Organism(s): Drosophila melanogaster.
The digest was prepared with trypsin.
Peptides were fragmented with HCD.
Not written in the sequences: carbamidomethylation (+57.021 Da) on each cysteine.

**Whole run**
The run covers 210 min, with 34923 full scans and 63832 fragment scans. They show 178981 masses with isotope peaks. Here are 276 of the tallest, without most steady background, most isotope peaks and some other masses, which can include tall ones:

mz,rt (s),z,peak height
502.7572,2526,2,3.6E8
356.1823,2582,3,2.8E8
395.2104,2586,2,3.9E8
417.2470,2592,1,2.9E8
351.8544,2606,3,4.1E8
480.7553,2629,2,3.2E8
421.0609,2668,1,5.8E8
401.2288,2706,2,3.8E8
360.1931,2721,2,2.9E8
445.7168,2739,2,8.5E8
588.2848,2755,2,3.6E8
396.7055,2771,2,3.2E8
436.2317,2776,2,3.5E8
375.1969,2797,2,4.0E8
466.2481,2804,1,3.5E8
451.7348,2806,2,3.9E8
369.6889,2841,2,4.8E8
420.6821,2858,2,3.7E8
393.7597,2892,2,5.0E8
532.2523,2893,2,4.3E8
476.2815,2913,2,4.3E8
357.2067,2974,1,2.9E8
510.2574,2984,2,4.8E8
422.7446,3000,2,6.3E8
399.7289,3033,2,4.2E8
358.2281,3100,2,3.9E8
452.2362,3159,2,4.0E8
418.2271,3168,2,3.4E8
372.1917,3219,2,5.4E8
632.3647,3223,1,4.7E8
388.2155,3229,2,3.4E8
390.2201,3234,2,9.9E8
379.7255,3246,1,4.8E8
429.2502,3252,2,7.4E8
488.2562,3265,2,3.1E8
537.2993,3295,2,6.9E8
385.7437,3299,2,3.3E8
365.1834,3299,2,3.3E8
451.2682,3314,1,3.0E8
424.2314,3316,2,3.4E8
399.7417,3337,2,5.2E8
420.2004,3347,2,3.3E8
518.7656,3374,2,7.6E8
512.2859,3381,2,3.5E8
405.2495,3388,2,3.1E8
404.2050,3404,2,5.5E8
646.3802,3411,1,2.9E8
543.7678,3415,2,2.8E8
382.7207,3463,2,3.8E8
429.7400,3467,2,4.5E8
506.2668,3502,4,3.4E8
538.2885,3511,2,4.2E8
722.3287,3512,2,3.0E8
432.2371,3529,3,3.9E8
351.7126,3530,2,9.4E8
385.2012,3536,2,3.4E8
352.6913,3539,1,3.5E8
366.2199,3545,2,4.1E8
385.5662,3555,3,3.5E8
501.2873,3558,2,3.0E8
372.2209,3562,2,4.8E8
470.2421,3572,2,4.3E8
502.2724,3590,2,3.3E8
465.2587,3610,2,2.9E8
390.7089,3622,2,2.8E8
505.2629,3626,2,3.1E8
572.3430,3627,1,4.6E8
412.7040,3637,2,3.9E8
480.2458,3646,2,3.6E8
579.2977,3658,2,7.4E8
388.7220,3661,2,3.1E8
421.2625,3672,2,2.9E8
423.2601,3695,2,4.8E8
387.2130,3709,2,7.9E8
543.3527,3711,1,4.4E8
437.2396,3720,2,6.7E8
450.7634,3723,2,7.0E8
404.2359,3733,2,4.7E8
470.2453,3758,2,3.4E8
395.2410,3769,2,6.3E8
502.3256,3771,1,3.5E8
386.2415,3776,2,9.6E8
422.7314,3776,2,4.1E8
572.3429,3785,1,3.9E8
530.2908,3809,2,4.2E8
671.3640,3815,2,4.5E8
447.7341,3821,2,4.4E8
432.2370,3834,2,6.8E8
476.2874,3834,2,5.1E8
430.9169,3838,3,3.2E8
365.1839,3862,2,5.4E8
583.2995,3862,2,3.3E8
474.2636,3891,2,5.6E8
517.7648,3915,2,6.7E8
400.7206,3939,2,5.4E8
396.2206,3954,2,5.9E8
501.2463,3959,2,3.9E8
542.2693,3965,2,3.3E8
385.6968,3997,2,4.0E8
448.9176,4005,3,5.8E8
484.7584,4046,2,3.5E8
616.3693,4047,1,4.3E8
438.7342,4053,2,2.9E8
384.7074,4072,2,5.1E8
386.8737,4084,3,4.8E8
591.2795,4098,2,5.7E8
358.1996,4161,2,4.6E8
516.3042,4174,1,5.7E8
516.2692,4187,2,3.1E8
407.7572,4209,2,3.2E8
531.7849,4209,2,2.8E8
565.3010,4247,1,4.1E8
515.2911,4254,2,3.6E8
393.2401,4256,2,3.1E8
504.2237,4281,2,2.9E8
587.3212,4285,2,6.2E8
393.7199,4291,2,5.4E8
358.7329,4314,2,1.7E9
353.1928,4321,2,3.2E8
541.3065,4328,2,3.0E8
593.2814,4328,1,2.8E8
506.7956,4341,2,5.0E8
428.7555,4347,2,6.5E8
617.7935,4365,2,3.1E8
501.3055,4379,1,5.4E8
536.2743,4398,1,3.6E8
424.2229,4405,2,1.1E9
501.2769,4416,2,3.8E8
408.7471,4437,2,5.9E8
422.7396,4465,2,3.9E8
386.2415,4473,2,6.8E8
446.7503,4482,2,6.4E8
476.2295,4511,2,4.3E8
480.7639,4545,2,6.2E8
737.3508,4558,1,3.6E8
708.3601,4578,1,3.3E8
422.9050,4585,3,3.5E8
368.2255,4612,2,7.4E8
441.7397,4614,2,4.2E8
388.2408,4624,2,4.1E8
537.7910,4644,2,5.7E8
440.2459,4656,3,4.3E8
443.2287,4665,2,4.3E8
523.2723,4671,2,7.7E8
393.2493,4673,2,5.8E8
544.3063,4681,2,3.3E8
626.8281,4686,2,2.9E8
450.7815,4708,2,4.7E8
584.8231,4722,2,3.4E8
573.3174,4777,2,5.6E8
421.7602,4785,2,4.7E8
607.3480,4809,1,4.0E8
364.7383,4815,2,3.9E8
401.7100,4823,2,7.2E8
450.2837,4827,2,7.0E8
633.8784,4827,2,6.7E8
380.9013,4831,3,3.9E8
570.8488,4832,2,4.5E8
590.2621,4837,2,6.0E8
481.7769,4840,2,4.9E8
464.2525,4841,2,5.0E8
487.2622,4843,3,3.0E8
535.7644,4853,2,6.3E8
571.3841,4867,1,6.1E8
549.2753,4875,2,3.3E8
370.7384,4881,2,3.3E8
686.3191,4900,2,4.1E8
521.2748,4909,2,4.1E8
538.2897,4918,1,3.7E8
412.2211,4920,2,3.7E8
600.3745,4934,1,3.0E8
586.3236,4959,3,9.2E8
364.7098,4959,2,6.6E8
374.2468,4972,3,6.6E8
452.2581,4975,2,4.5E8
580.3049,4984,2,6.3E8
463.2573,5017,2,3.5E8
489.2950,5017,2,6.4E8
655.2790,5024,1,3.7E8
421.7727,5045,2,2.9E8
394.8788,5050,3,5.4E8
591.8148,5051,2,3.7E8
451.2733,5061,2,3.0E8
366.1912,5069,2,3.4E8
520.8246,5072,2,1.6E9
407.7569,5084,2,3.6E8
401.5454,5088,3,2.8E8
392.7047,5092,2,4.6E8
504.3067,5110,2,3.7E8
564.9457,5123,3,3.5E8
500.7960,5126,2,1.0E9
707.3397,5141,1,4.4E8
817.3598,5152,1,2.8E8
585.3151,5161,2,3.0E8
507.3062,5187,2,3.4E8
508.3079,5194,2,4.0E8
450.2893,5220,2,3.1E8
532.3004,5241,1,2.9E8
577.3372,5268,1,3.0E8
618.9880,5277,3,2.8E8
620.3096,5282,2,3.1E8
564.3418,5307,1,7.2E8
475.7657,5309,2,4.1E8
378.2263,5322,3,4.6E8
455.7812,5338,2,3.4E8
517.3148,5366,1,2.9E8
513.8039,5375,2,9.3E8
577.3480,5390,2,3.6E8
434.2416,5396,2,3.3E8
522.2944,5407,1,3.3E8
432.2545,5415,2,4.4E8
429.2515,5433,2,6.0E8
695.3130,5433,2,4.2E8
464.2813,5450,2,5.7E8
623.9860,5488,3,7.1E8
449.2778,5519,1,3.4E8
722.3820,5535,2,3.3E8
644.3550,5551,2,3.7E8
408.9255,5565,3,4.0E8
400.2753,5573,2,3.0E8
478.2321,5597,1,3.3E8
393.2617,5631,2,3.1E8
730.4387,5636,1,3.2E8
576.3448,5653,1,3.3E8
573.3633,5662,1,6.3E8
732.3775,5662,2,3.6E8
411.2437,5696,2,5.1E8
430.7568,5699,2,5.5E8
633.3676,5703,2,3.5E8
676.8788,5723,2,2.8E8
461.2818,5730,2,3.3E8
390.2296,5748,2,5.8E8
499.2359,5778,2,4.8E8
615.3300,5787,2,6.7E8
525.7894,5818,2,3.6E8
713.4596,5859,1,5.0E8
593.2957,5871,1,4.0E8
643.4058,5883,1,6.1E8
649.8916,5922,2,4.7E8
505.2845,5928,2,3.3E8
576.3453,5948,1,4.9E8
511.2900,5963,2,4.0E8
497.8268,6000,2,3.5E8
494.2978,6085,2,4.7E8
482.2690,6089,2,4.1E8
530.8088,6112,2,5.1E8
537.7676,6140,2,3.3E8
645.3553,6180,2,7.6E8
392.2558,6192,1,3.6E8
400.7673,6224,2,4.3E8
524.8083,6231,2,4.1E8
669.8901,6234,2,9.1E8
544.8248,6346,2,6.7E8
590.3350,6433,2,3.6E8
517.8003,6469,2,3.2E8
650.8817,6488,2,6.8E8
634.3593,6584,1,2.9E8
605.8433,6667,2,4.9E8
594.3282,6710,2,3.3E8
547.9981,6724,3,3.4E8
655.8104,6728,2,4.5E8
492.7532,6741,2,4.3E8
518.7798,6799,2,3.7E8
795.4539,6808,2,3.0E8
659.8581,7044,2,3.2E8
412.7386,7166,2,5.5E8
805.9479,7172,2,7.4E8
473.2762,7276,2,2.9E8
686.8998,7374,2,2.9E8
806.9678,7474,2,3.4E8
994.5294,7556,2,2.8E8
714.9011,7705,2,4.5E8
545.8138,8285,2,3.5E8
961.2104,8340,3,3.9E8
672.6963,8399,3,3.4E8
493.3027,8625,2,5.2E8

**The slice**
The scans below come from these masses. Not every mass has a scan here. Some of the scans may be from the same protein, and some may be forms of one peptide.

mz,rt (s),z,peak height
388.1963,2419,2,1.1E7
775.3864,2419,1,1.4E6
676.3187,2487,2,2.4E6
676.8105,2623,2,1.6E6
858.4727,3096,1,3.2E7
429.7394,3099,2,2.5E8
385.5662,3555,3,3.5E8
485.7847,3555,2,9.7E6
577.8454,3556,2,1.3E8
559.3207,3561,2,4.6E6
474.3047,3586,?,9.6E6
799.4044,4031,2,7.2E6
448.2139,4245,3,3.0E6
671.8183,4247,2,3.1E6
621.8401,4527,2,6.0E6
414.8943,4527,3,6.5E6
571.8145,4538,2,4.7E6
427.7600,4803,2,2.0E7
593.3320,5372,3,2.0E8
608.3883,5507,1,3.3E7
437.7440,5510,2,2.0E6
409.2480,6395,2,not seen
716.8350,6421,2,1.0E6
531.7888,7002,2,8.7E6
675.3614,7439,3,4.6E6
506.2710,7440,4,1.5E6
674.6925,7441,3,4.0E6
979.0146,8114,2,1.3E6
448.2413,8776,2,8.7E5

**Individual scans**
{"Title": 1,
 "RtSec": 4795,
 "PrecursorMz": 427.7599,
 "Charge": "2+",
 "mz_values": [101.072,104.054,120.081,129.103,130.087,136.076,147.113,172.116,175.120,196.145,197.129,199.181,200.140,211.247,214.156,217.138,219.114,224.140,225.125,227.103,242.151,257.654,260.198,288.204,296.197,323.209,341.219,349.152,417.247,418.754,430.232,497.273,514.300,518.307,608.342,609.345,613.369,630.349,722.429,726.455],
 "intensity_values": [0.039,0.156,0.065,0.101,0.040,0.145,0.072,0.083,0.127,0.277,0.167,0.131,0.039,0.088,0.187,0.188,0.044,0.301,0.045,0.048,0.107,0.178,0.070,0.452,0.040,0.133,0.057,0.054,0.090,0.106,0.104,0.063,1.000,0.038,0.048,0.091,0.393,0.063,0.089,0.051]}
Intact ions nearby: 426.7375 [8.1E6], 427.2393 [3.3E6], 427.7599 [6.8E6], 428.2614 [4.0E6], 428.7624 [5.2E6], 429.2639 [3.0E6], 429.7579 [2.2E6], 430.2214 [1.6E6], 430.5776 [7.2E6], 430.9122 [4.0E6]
Peaks accounted for: 101.072: a1 | 175.120: y1 | 197.129: internal-VP | 214.156: a2 | 224.140: b2-H2O | 225.125: b2-NH3 | 227.103: internal-PE | 242.151: b2 | 257.654: y4²⁺ | 288.204: y2 | 323.209: b3-H2O | 341.219: b3 | 417.247: y3 | 418.754: parent-H2O²⁺ | 497.273: y4-NH3 | 514.300: y4 | 613.369: y5 | 726.455: y6
Call: QLVPEIR (99%)
From: V-type proton ATPase subunit E (Vha26, P54611)

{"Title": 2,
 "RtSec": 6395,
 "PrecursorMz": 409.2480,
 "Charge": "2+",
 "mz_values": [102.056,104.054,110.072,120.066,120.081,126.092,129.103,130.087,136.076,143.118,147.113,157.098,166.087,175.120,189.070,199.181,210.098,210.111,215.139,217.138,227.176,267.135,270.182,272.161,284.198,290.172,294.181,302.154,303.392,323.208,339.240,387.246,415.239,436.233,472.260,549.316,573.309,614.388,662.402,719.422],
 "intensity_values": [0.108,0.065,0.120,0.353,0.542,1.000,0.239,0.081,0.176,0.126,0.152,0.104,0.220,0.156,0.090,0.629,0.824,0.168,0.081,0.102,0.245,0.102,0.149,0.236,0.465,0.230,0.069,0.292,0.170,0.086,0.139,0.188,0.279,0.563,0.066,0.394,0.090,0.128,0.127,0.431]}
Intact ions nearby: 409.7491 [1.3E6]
Peaks accounted for: none
Call: not identified
Some peaks fit a peptide that may have been co-isolated: VGLLGFGR (2+, m/z 409.75): 157.098: b2 | 175.120: y1 | 270.182: b3 | 436.233: y4 | 549.316: y5 | 662.402: y6 | 719.422: y7

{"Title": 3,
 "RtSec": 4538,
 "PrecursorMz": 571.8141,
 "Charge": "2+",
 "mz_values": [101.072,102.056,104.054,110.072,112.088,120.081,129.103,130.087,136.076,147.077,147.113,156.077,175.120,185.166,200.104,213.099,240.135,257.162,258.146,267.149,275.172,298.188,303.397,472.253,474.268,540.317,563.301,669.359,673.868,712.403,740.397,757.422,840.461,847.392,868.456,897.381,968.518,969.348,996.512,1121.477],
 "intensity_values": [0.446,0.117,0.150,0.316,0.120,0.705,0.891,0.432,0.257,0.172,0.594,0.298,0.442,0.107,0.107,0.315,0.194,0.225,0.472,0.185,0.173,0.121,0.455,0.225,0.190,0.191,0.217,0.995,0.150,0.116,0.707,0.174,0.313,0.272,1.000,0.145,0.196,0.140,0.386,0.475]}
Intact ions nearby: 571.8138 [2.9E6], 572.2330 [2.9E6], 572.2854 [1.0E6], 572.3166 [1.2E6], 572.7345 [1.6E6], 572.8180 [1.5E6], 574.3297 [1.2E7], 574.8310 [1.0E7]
Peaks accounted for: 101.072: immonium Q | 102.056: immonium E | 112.088: immonium R-NH3 | 129.103: y1-H2O | 130.087: y1-NH3 | 147.113: y1 | 200.104: internal-AQ | 257.162: y2-H2O | 258.146: y2-NH3 | 275.172: y2 | 298.188: b2 | 474.268: y4 | 540.317: b4 | 563.301: parent-NH3²⁺ | 669.359: b5 | 712.403: a6 | 740.397: b6 | 840.461: a7 | 868.456: b7 | 968.518: a8 | 996.512: b8
Call: [Formyl]-LREIEAQQK (55%); anything else (45%)
From: ATP synthase F(0) complex subunit e, mitochondrial (ATPsynE, O77134), if the peptide is right

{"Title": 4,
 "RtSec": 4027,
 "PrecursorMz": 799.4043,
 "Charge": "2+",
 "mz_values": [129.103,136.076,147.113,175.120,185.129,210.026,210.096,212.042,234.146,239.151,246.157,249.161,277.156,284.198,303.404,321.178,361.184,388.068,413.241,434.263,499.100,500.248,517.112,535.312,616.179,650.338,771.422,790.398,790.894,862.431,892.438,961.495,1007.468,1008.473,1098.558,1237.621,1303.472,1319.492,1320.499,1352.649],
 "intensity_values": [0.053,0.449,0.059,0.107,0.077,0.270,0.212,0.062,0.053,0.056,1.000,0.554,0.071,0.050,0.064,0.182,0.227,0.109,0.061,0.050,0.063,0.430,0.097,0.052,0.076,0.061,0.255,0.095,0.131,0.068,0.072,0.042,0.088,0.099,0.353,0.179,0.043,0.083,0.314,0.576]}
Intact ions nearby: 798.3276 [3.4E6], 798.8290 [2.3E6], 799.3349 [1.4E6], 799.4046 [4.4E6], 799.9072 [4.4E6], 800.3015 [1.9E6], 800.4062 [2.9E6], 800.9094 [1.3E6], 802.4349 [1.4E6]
Peaks accounted for: 175.120: y1 | 239.151: b2-NH3 | 246.157: y2 | 361.184: y3 | 500.248: b4 | 790.398: parent-H2O²⁺ | 790.894: parent-NH3²⁺ | 862.431: y8 | 892.438: b8-H2O | 961.495: y9 | 1098.558: y10 | 1237.621: b11 | 1352.649: b12
Call: VREDHVSSVLDDAR (90%)
From: V-type proton ATPase subunit E (Vha26, P54611)

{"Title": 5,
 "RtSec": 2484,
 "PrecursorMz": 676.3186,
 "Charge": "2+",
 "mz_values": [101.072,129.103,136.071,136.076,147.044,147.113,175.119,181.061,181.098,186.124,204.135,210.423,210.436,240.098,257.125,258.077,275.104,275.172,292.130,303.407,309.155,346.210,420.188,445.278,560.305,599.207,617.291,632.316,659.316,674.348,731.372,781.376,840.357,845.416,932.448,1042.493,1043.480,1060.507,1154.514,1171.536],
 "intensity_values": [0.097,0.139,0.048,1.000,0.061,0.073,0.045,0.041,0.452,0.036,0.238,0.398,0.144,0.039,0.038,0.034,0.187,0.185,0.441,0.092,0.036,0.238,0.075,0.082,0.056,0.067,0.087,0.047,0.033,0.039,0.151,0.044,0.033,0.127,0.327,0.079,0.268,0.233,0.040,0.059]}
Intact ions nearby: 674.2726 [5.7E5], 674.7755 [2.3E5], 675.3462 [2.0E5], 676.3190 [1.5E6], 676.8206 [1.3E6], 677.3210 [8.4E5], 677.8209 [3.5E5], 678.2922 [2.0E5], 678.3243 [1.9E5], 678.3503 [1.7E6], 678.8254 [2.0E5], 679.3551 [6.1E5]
Peaks accounted for: 101.072: immonium Q | 129.103: y1-H2O | 136.076: immonium Y | 147.113: y1 | 186.124: y2-H2O | 204.135: y2 | 257.125: internal-QQ | 275.104: b2-NH3 | 275.172: y3 | 292.130: b2 | 346.210: y4 | 420.188: b3 | 445.278: y5 | 560.305: y6 | 674.348: y7 | 731.372: y8 | 845.416: y9 | 932.448: y10 | 1042.493: y11-H2O | 1043.480: y11-NH3 | 1060.507: y11 | 1171.536: y12-NH3
Call: YQQSNGNDVAAGK (99%)
From: Synaptic plasticity regulator PANTS (Dmel\CG15908, Q4QPU3)

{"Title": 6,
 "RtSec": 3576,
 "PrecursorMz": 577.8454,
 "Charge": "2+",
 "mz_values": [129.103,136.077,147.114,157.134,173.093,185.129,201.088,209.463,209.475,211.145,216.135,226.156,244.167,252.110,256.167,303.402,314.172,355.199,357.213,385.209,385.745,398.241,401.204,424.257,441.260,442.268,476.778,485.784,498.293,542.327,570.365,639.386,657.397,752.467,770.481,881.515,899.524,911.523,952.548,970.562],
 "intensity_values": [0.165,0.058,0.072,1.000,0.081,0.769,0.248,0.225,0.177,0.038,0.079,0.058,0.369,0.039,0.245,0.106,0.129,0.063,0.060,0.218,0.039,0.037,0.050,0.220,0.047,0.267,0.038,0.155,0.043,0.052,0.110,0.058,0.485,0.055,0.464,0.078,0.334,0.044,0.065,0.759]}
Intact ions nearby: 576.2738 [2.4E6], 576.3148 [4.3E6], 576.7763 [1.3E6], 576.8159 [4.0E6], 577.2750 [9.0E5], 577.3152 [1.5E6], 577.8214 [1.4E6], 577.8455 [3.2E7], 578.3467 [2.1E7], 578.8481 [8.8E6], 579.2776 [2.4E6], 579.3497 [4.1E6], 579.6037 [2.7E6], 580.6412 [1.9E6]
Peaks accounted for: 129.103: y1-H2O | 147.114: y1 | 157.134: a2 | 173.093: internal-AE-CO | 185.129: b2 | 201.088: internal-AE | 216.135: internal-SK | 226.156: y2-H2O | 244.167: y2 | 256.167: b3 | 314.172: internal-LAE | 357.213: b7²⁺ | 385.209: b4 | 385.745: y7²⁺ | 401.204: internal-AELS | 424.257: y4-H2O | 441.260: y8-H2O²⁺ | 442.268: y4 | 476.778: y9-H2O²⁺ | 485.784: y9²⁺ | 498.293: b5 | 542.327: y10²⁺ | 570.365: y5 | 639.386: y6-H2O | 657.397: y6 | 752.467: y7-H2O | 770.481: y7 | 881.515: y8-H2O | 899.524: y8 | 911.523: b9 | 952.548: y9-H2O | 970.562: y9
Call: ALAELSKPTPK (99%)
From: ATP synthase F(0) complex subunit e, mitochondrial (ATPsynE, O77134)

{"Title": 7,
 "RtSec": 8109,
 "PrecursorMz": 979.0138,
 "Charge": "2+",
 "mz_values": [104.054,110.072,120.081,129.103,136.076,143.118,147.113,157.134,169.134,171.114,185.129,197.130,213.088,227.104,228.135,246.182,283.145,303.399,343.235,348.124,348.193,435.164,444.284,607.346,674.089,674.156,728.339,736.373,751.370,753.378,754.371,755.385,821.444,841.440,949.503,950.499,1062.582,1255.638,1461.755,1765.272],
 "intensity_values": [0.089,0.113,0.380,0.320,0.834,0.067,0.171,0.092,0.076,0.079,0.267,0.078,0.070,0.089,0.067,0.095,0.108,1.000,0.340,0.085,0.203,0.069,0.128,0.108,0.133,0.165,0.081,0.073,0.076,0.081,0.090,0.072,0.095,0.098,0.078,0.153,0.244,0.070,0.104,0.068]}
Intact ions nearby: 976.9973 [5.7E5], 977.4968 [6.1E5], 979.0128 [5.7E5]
Peaks accounted for: 120.081: immonium F | 129.103: y1-H2O | 136.076: immonium Y | 147.113: y1 | 157.134: a2 | 169.134: internal-PV-CO | 185.129: b2 | 197.130: internal-PV | 228.135: internal-NI | 246.182: y2 | 343.235: y3 | 348.193: b3 | 444.284: y4 | 607.346: y5 | 821.444: y7 | 949.503: y8 | 950.499: y8 iso1 | 1062.582: y9 | 1461.755: y13
Call: ALYFGDNIIQDVYTPVK via the M+1 peak (99%)
From: 5'-nucleotidase domain-containing protein 1 (Nt5a, Q961B3)

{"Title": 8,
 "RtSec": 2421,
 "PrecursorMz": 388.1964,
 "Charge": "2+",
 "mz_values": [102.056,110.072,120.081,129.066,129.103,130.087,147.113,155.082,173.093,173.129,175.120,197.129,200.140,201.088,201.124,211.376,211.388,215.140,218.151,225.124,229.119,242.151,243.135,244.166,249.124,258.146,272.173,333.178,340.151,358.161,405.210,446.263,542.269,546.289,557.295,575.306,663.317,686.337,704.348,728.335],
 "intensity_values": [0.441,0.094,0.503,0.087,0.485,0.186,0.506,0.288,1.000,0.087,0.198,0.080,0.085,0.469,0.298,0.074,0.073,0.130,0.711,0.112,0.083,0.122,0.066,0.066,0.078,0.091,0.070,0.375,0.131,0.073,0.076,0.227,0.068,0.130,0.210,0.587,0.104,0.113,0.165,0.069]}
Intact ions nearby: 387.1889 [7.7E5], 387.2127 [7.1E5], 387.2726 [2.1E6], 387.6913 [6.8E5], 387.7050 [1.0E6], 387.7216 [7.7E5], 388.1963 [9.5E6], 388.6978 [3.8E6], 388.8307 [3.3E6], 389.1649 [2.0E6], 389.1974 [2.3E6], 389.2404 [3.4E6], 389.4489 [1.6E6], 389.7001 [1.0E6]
Peaks accounted for: 102.056: immonium E | 129.103: y1-H2O | 130.087: y1-NH3 | 147.113: y1 | 173.093: a2 | 200.140: y2-H2O | 201.088: b2 | 201.124: y2-NH3 | 215.140: internal-EI-CO | 218.151: y2 | 225.124: internal-EI-H2O | 229.119: internal-ID | 243.135: internal-EI | 333.178: y3 | 340.151: internal-EID-H2O | 358.161: internal-EID | 446.263: y4 | 557.295: y5-H2O | 575.306: y5 | 686.337: y6-H2O | 704.348: y6
Call: AEEIDAK (99%)
From: V-type proton ATPase subunit E (Vha26, P54611)

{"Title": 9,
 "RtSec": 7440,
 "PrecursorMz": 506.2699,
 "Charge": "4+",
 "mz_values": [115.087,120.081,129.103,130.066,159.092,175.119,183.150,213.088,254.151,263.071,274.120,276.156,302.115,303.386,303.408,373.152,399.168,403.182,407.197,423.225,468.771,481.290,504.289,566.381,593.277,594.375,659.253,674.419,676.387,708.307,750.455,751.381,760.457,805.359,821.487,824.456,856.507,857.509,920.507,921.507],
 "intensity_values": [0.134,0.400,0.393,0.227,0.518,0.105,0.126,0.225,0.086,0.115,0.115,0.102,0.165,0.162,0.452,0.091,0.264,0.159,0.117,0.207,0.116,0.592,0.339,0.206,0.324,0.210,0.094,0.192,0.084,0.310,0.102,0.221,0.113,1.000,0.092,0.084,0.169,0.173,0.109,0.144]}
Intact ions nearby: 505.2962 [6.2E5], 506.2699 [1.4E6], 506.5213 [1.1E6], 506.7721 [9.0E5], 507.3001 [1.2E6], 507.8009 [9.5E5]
Peaks accounted for: 129.103: b2²⁺ | 159.092: immonium W | 213.088: internal-PD | 274.120: internal-DW-CO | 276.156: y2 | 302.115: internal-DW | 373.152: internal-DWA | 399.168: internal-PDW | 403.182: y6²⁺ | 407.197: y3 | 423.225: internal-PPLD | 468.771: b8²⁺ | 504.289: b9²⁺ | 593.277: y4 | 659.253: internal-PDWME | 708.307: y5 | 805.359: y6
Call: KKPPLDWAAPLPDWMEK (99%)
From: Synaptic plasticity regulator PANTS (Dmel\CG15908, Q4QPU3)

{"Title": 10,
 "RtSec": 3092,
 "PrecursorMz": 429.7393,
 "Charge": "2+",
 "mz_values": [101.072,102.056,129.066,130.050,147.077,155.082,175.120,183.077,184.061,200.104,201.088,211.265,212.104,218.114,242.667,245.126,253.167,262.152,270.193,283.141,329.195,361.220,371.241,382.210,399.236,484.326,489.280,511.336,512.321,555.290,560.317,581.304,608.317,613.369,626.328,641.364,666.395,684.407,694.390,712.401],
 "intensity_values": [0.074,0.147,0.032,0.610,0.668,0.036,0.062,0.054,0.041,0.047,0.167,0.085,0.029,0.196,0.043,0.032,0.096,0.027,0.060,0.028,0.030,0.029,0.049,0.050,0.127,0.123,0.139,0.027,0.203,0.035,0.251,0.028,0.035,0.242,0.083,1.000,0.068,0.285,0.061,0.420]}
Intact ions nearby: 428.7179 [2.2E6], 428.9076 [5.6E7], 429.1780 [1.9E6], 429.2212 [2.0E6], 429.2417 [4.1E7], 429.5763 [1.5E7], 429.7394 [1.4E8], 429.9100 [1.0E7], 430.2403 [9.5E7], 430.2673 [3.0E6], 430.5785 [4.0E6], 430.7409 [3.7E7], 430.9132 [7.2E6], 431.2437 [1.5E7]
Peaks accounted for: 101.072: immonium Q | 102.056: immonium E | 129.066: y1-H2O | 130.050: y1-NH3 | 147.077: y1 | 200.104: y2-H2O | 201.088: y2-NH3 | 218.114: y2 | 253.167: b2-NH3 | 270.193: b2 | 371.241: a3 | 382.210: b3-NH3 | 399.236: b3 | 484.326: a4 | 512.321: b4 | 613.369: a5 | 641.364: b5 | 684.407: a6 | 694.390: b6-H2O | 712.401: b6
Call: LREIEAQ (98%)
From: ATP synthase F(0) complex subunit e, mitochondrial (ATPsynE, O77134)

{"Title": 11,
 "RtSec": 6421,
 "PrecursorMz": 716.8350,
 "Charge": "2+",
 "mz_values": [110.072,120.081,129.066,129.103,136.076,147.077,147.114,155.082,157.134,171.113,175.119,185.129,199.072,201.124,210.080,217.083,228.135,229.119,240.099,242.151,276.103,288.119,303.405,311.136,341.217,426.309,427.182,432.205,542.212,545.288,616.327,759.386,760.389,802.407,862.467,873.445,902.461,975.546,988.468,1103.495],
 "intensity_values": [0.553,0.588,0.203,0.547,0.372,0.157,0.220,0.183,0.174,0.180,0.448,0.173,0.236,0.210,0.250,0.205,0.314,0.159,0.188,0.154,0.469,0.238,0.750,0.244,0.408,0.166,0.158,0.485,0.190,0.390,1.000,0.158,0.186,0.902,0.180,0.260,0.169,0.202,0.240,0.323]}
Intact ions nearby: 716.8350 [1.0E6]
Peaks accounted for: 199.072: b2-H2O | 217.083: b2 | 276.103: y2 | 427.182: b4-H2O | 432.205: y3 | 542.212: b5-H2O | 545.288: y4 | 616.327: y5 | 802.407: y6 | 873.445: y7 | 988.468: y8 | 1103.495: y9
Call: ESLDDAWAIRPC (99%)
From: Synaptic plasticity regulator PANTS (Dmel\CG15908, Q4QPU3)

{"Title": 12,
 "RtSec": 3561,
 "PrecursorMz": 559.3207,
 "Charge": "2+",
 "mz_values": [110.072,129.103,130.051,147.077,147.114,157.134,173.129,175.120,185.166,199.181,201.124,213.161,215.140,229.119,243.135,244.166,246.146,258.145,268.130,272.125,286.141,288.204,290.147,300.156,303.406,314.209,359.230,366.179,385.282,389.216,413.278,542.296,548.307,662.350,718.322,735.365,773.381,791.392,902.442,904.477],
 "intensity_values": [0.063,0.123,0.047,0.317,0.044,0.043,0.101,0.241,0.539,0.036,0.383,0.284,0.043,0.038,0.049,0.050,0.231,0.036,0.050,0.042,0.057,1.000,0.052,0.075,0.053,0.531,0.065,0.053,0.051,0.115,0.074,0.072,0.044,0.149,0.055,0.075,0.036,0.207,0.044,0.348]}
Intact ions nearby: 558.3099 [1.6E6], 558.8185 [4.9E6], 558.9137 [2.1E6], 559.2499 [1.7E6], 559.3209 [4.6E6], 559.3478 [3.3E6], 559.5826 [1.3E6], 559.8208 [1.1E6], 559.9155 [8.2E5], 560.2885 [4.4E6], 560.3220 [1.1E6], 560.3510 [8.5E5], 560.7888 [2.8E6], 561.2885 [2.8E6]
Peaks accounted for: none
Call: none found

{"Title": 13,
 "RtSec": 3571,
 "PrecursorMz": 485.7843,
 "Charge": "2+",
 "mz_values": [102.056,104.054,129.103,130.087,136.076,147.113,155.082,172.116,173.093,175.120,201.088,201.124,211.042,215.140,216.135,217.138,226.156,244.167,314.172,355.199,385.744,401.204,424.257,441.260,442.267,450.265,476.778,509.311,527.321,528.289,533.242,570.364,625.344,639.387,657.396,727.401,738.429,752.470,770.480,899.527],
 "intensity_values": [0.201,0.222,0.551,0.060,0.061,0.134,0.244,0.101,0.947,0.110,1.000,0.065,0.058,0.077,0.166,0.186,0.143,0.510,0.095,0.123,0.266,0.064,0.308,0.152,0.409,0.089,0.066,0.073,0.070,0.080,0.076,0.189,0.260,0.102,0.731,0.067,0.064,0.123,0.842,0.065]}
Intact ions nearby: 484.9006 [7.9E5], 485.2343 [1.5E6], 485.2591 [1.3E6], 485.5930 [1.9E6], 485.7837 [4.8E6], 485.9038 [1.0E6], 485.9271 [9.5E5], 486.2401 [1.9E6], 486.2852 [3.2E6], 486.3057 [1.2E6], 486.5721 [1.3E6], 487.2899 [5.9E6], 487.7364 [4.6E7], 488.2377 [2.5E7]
Relative to scan 6, this peptide measures about 184.12 Da lighter. The two peak together, so the shorter may have broken off the longer in the ion source. Shared peaks include that scan's y1, y2, y4, y5, y6, y7, y7²⁺ and y8. Shifted by that mass, divided by the ion's charge: scan 6's b4 to 201.088 (b2 here), b5 to 314.172 (b3 here), b9 to 727.401 (b7 here), y10²⁺ to 450.265 (y8²⁺ here).
Peaks accounted for: 102.056: immonium E | 129.103: y1-H2O | 130.087: y1-NH3 | 147.113: y1 | 173.093: a2 | 201.088: b2 | 201.124: internal-LS | 216.135: internal-SK | 226.156: y2-H2O | 244.167: y2 | 314.172: b3 | 355.199: b7-H2O²⁺ | 385.744: y7²⁺ | 401.204: b4 | 424.257: y4-H2O | 441.260: y8-H2O²⁺ | 442.267: y4 | 450.265: y8²⁺ | 476.778: parent-H2O²⁺ | 570.364: y5 | 639.387: y6-H2O | 657.396: y6 | 727.401: b7 | 752.470: y7-H2O | 770.480: y7 | 899.527: y8
Call: AELSKPTPK (99%)
From: ATP synthase F(0) complex subunit e, mitochondrial (ATPsynE, O77134)

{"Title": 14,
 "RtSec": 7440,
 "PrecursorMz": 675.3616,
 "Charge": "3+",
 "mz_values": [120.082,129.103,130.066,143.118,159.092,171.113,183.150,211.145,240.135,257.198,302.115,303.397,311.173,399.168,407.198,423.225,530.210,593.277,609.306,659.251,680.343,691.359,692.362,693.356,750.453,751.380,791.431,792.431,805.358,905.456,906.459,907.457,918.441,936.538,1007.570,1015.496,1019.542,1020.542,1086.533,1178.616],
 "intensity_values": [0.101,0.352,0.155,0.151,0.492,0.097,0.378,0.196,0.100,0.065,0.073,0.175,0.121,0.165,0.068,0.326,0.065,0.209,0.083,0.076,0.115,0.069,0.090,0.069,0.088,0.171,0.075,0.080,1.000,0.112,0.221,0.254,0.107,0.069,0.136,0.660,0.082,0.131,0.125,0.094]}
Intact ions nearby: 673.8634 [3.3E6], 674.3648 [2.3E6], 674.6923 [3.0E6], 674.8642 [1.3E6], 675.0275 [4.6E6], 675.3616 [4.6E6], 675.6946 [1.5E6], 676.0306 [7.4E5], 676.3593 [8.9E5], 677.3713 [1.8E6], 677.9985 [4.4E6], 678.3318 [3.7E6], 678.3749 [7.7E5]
Peaks accounted for: 129.103: b2²⁺ | 159.092: immonium W | 183.150: internal-PL-CO | 211.145: internal-PL | 240.135: internal-AAP | 257.198: b2 | 302.115: internal-DW | 399.168: internal-PDW | 407.198: y3 | 423.225: internal-PPLD | 530.210: internal-PDWM | 593.277: y4 | 609.306: internal-PPLDW | 659.251: internal-PDWME | 680.343: internal-PPLDWA | 805.358: y6 | 918.441: y7 | 936.538: b8 | 1007.570: b9 | 1015.496: y8 | 1086.533: y9
Call: KKPPLDWAAPLPDWMEK via the M+2 peak (90%)
From: Synaptic plasticity regulator PANTS (Dmel\CG15908, Q4QPU3)

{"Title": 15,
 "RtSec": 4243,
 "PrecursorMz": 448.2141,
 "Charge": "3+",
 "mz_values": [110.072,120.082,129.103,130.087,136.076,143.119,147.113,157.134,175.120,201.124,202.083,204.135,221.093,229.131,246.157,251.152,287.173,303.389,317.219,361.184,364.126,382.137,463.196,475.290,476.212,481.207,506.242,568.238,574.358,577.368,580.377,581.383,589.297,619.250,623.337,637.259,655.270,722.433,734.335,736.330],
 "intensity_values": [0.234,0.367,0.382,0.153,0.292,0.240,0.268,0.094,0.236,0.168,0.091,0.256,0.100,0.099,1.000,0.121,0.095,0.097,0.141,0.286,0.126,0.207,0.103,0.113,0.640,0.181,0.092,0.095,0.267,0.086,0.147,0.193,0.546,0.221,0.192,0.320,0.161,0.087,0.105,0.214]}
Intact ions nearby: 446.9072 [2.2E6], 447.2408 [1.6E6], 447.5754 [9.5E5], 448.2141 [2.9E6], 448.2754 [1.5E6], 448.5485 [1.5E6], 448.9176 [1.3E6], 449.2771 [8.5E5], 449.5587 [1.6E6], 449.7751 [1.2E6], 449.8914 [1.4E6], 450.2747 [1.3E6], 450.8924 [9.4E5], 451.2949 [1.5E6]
Relative to scan 4, this peptide measures about 255.17 Da lighter. Shared peaks include scan 4's y1, y2 and y3.
Peaks accounted for: 110.072: immonium H | 175.120: y1 | 229.131: y2-NH3 | 246.157: y2 | 361.184: y3 | 364.126: b3-H2O | 382.137: b3 | 463.196: b4-H2O | 476.212: y4 | 481.207: b4 | 568.238: b5 | 589.297: y5 | 637.259: b6-H2O | 655.270: b6 | 736.330: b7-H2O
Call: EDHVSSVLDDAR (99%)
From: V-type proton ATPase subunit E (Vha26, P54611)

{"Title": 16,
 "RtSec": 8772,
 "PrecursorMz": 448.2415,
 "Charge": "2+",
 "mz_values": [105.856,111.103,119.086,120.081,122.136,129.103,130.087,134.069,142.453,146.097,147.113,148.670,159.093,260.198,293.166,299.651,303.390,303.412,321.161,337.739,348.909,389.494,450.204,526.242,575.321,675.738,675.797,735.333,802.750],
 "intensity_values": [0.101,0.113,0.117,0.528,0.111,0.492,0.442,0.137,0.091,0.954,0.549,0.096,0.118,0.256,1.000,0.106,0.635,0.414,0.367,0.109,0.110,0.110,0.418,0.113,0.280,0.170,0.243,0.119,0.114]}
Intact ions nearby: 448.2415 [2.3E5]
Peaks accounted for: none
Call: unassigned

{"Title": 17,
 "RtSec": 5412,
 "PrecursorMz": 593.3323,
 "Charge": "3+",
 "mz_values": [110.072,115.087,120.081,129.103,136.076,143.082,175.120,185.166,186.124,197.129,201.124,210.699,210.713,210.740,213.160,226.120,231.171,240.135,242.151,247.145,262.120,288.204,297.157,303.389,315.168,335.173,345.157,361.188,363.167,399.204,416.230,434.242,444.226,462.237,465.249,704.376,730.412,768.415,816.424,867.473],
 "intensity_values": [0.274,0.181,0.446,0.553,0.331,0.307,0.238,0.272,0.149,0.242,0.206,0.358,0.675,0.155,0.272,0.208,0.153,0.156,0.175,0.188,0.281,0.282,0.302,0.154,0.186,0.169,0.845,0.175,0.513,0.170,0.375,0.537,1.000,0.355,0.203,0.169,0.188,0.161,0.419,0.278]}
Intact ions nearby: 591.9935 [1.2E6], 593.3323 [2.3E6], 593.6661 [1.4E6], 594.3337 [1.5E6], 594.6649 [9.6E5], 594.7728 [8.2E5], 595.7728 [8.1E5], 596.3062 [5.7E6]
Peaks accounted for: none
Call: no peptide assigned

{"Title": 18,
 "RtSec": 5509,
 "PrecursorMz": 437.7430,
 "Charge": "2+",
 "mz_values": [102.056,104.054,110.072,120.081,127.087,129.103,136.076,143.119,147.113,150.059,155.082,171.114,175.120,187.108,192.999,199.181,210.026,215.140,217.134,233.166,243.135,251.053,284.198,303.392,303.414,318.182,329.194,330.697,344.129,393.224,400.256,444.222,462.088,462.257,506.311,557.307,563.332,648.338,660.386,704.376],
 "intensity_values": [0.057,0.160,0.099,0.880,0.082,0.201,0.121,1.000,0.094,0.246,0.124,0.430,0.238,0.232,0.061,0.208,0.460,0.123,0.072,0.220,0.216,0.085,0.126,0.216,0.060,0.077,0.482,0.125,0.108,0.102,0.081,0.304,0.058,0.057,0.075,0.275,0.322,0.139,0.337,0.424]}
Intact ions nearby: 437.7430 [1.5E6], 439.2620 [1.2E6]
Peaks accounted for: 120.081: immonium F | 127.087: internal-GP-CO | 143.119: a2 | 155.082: internal-GP | 171.114: b2 | 175.120: y1 | 318.182: b3 | 329.194: y3 | 444.222: y4 | 557.307: y5 | 704.376: y6
Call: GLFLDGPR (99%)
From: 5'-nucleotidase domain-containing protein 1 (Nt5a, Q961B3)

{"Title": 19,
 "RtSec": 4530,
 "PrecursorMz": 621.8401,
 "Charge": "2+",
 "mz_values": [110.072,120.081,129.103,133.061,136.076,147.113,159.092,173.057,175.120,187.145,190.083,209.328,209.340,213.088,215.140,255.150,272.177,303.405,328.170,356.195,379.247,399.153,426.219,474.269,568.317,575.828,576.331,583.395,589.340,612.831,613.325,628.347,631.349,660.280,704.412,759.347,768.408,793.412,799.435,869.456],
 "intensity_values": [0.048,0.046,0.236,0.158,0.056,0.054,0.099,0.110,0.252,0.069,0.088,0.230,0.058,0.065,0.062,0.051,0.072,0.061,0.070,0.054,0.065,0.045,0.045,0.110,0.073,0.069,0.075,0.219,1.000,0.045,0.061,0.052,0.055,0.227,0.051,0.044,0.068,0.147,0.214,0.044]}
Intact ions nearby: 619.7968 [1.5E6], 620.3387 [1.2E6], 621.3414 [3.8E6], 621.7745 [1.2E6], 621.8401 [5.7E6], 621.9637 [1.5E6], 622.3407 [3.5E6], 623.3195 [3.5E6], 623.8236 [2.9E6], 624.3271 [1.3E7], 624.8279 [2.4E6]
Peaks accounted for: 175.120: y1 | 583.395: y5 | 612.831: parent-H2O²⁺ | 613.325: parent-NH3²⁺ | 660.280: b5 | 759.347: b6
Call: CREVDVPLVR (90%)
From: V-type proton ATPase subunit E (Vha26, P54611)

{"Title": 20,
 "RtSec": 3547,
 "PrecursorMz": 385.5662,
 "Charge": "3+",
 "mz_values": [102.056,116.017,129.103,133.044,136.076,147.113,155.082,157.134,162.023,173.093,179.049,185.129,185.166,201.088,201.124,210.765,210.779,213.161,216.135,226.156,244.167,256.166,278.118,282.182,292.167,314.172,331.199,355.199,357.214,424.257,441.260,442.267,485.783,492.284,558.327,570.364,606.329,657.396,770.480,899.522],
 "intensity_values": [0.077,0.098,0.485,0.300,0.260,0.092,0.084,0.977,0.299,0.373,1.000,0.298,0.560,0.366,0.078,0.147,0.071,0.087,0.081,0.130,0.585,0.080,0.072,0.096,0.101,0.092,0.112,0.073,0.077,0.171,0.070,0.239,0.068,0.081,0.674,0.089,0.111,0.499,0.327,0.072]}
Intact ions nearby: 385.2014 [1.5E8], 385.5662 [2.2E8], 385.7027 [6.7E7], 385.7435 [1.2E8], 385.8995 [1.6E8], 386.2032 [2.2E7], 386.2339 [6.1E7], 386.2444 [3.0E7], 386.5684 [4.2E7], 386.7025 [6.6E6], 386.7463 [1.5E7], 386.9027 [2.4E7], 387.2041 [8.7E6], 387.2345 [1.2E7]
The same neutral mass as scan 6, at another charge and at about the same time. The peaks in common include that scan's y1, y2, y4, y5, y6, y7, y8 and y9²⁺.
Peaks accounted for: 102.056: immonium E | 129.103: y1-H2O | 147.113: y1 | 157.134: a2 | 185.129: b2 | 226.156: y2-H2O | 244.167: y2 | 256.166: b3 | 314.172: internal-LAE | 357.214: b7²⁺ | 424.257: y4-H2O | 441.260: y8-H2O²⁺ | 442.267: y4 | 485.783: y9²⁺ | 570.364: y5 | 657.396: y6 | 770.480: y7 | 899.522: y8
Call: ALAELSKPTPK (99%)
From: ATP synthase F(0) complex subunit e, mitochondrial (ATPsynE, O77134)

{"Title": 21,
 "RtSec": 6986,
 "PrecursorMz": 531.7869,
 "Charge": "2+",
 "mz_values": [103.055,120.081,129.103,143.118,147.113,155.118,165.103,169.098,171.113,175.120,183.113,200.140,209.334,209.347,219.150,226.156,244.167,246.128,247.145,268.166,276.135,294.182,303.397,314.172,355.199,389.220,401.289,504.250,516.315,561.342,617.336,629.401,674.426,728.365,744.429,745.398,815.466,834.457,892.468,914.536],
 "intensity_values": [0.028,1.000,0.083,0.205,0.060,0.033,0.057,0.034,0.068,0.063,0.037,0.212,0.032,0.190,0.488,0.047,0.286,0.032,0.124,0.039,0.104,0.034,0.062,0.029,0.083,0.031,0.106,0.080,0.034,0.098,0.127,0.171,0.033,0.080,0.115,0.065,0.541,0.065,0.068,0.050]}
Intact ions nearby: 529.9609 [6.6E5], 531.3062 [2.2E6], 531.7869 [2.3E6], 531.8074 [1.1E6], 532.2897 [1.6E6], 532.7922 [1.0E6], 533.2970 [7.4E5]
Peaks accounted for: 120.081: immonium F | 129.103: y1-H2O | 143.118: a2 | 147.113: y1 | 171.113: b2 | 226.156: y2-H2O | 244.167: y2 | 276.135: internal-FQ | 355.199: y3-H2O | 389.220: internal-LFQ | 504.250: y4 | 617.336: y5 | 728.365: y6-NH3 | 745.398: y6 | 892.468: y7
Call: GLFQIMEPK (99%)
From: V-type proton ATPase subunit E (Vha26, P54611)

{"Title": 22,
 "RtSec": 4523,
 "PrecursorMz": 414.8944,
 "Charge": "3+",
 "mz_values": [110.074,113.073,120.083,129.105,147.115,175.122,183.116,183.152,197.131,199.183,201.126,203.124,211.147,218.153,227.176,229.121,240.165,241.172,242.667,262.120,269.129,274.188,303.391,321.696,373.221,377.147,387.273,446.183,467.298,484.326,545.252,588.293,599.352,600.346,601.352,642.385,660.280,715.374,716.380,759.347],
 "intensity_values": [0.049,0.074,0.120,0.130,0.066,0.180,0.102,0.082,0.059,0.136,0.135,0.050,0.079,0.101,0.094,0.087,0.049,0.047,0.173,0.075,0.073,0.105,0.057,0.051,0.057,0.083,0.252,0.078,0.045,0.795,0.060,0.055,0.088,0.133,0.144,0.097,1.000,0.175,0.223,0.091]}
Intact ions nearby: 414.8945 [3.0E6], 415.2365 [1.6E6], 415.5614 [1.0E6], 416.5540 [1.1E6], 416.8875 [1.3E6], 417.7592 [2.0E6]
Same neutral mass as scan 19, in a different charge state and at about the same time. The peaks in common include that scan's b5, b6 and y1.
Peaks accounted for: 175.122: y1 | 183.152: internal-PL-CO | 211.147: internal-PL | 229.121: internal-EV | 242.667: y4²⁺ | 274.188: y2 | 387.273: y3 | 446.183: b3 | 467.298: y4-NH3 | 484.326: y4 | 545.252: b4 | 660.280: b5 | 759.347: b6
Call: CREVDVPLVR (99%)
From: V-type proton ATPase subunit E (Vha26, P54611)

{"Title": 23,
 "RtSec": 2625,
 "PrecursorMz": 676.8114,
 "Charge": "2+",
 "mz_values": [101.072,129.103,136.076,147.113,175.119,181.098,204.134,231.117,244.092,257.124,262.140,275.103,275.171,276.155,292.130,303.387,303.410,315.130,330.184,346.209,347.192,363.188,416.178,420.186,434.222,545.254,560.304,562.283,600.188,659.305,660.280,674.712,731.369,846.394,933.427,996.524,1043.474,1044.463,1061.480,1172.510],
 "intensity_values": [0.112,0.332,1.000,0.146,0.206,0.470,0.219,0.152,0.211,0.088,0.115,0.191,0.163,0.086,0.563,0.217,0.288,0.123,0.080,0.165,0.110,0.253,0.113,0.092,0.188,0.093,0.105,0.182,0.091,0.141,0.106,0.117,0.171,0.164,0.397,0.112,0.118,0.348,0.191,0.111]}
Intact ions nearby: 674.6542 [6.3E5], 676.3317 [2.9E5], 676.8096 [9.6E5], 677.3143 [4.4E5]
Compared with scan 5, this peptide measures about 0.99 Da heavier. The peaks in common include that scan's b2, b3, y1, y2, y3, y4, y6 and y8. Moved by the same mass: that scan's y9 to 846.394, y10 to 933.427, y11 to 1061.480.
Peaks accounted for: 101.072: immonium Q | 129.103: y1-H2O | 136.076: immonium Y | 147.113: y1 | 204.134: y2 | 257.124: internal-QQ | 275.103: b2-NH3 | 275.171: y3 | 292.130: b2 | 346.209: y4 | 420.186: b3 | 560.304: y6 | 731.369: y8 | 846.394: y9 | 933.427: y10 | 1043.474: y11-H2O | 1044.463: y11-NH3 | 1061.480: y11 | 1172.510: y12-NH3
Call: YQQSN[Deamidated]GNDVAAGK (98%)
From: Synaptic plasticity regulator PANTS (Dmel\CG15908, Q4QPU3)

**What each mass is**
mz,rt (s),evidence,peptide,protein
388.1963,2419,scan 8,AEEIDAK,Vha26
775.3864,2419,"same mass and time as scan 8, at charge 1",AEEIDAK,Vha26
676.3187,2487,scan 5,YQQSNGNDVAAGK,Synaptic plasticity regulator PANTS (Q4QPU3)
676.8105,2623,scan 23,YQQSN[Deamidated]GNDVAAGK,Synaptic plasticity regulator PANTS (Q4QPU3)
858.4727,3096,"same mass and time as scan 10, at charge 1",LREIEAQ,ATPsynE
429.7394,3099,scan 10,LREIEAQ,ATPsynE
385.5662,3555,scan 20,ALAELSKPTPK,ATPsynE
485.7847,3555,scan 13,AELSKPTPK,ATPsynE
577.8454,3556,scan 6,ALAELSKPTPK,ATPsynE
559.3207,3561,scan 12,unknown,-
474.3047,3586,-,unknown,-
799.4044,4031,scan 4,VREDHVSSVLDDAR,Vha26
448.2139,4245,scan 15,EDHVSSVLDDAR,Vha26
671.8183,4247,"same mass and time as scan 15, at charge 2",EDHVSSVLDDAR,Vha26
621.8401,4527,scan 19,CREVDVPLVR,Vha26
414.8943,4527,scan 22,CREVDVPLVR,Vha26
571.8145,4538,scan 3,[Formyl]-LREIEAQQK (uncertain),"ATPsynE, if the peptide is right"
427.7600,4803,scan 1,QLVPEIR,Vha26
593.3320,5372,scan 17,unknown,-
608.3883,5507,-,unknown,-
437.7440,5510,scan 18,GLFLDGPR,Nt5a
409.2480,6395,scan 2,unknown,-
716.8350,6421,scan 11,ESLDDAWAIRPC,Synaptic plasticity regulator PANTS (Q4QPU3)
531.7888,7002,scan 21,GLFQIMEPK,Vha26
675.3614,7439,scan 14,KKPPLDWAAPLPDWMEK via the M+2 peak,Synaptic plasticity regulator PANTS (Q4QPU3)
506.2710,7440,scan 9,KKPPLDWAAPLPDWMEK,Synaptic plasticity regulator PANTS (Q4QPU3)
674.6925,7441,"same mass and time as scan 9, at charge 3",KKPPLDWAAPLPDWMEK,Synaptic plasticity regulator PANTS (Q4QPU3)
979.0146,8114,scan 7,ALYFGDNIIQDVYTPVK via the M+1 peak,Nt5a
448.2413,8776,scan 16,unknown,-

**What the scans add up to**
- Scans 1, 4, 8, 15, 19, 21 and 22: 6 peptides of V-type proton ATPase subunit E (Vha26, P54611). These scans cover residues 27-33, 86-99, 123-131, 136-145 and 206-212 of its 226 residues.
- Scans 5, 9, 11, 14 and 23: 3 peptides of Synaptic plasticity regulator PANTS (Dmel\CG15908, Q4QPU3). These scans cover residues 17-28, 70-82 and 109-125 of its 156 residues.
- Scans 6, 10, 13 and 20: 3 peptides of ATP synthase F(0) complex subunit e, mitochondrial (ATPsynE, O77134). These scans cover residues 41-47 and 70-80 of its 81 residues. Scan 3 may belong here too.
- Scans 7 and 18: 2 peptides of 5'-nucleotidase domain-containing protein 1 (Nt5a, Q961B3). These scans cover residues 166-173 and 420-436 of its 534 residues.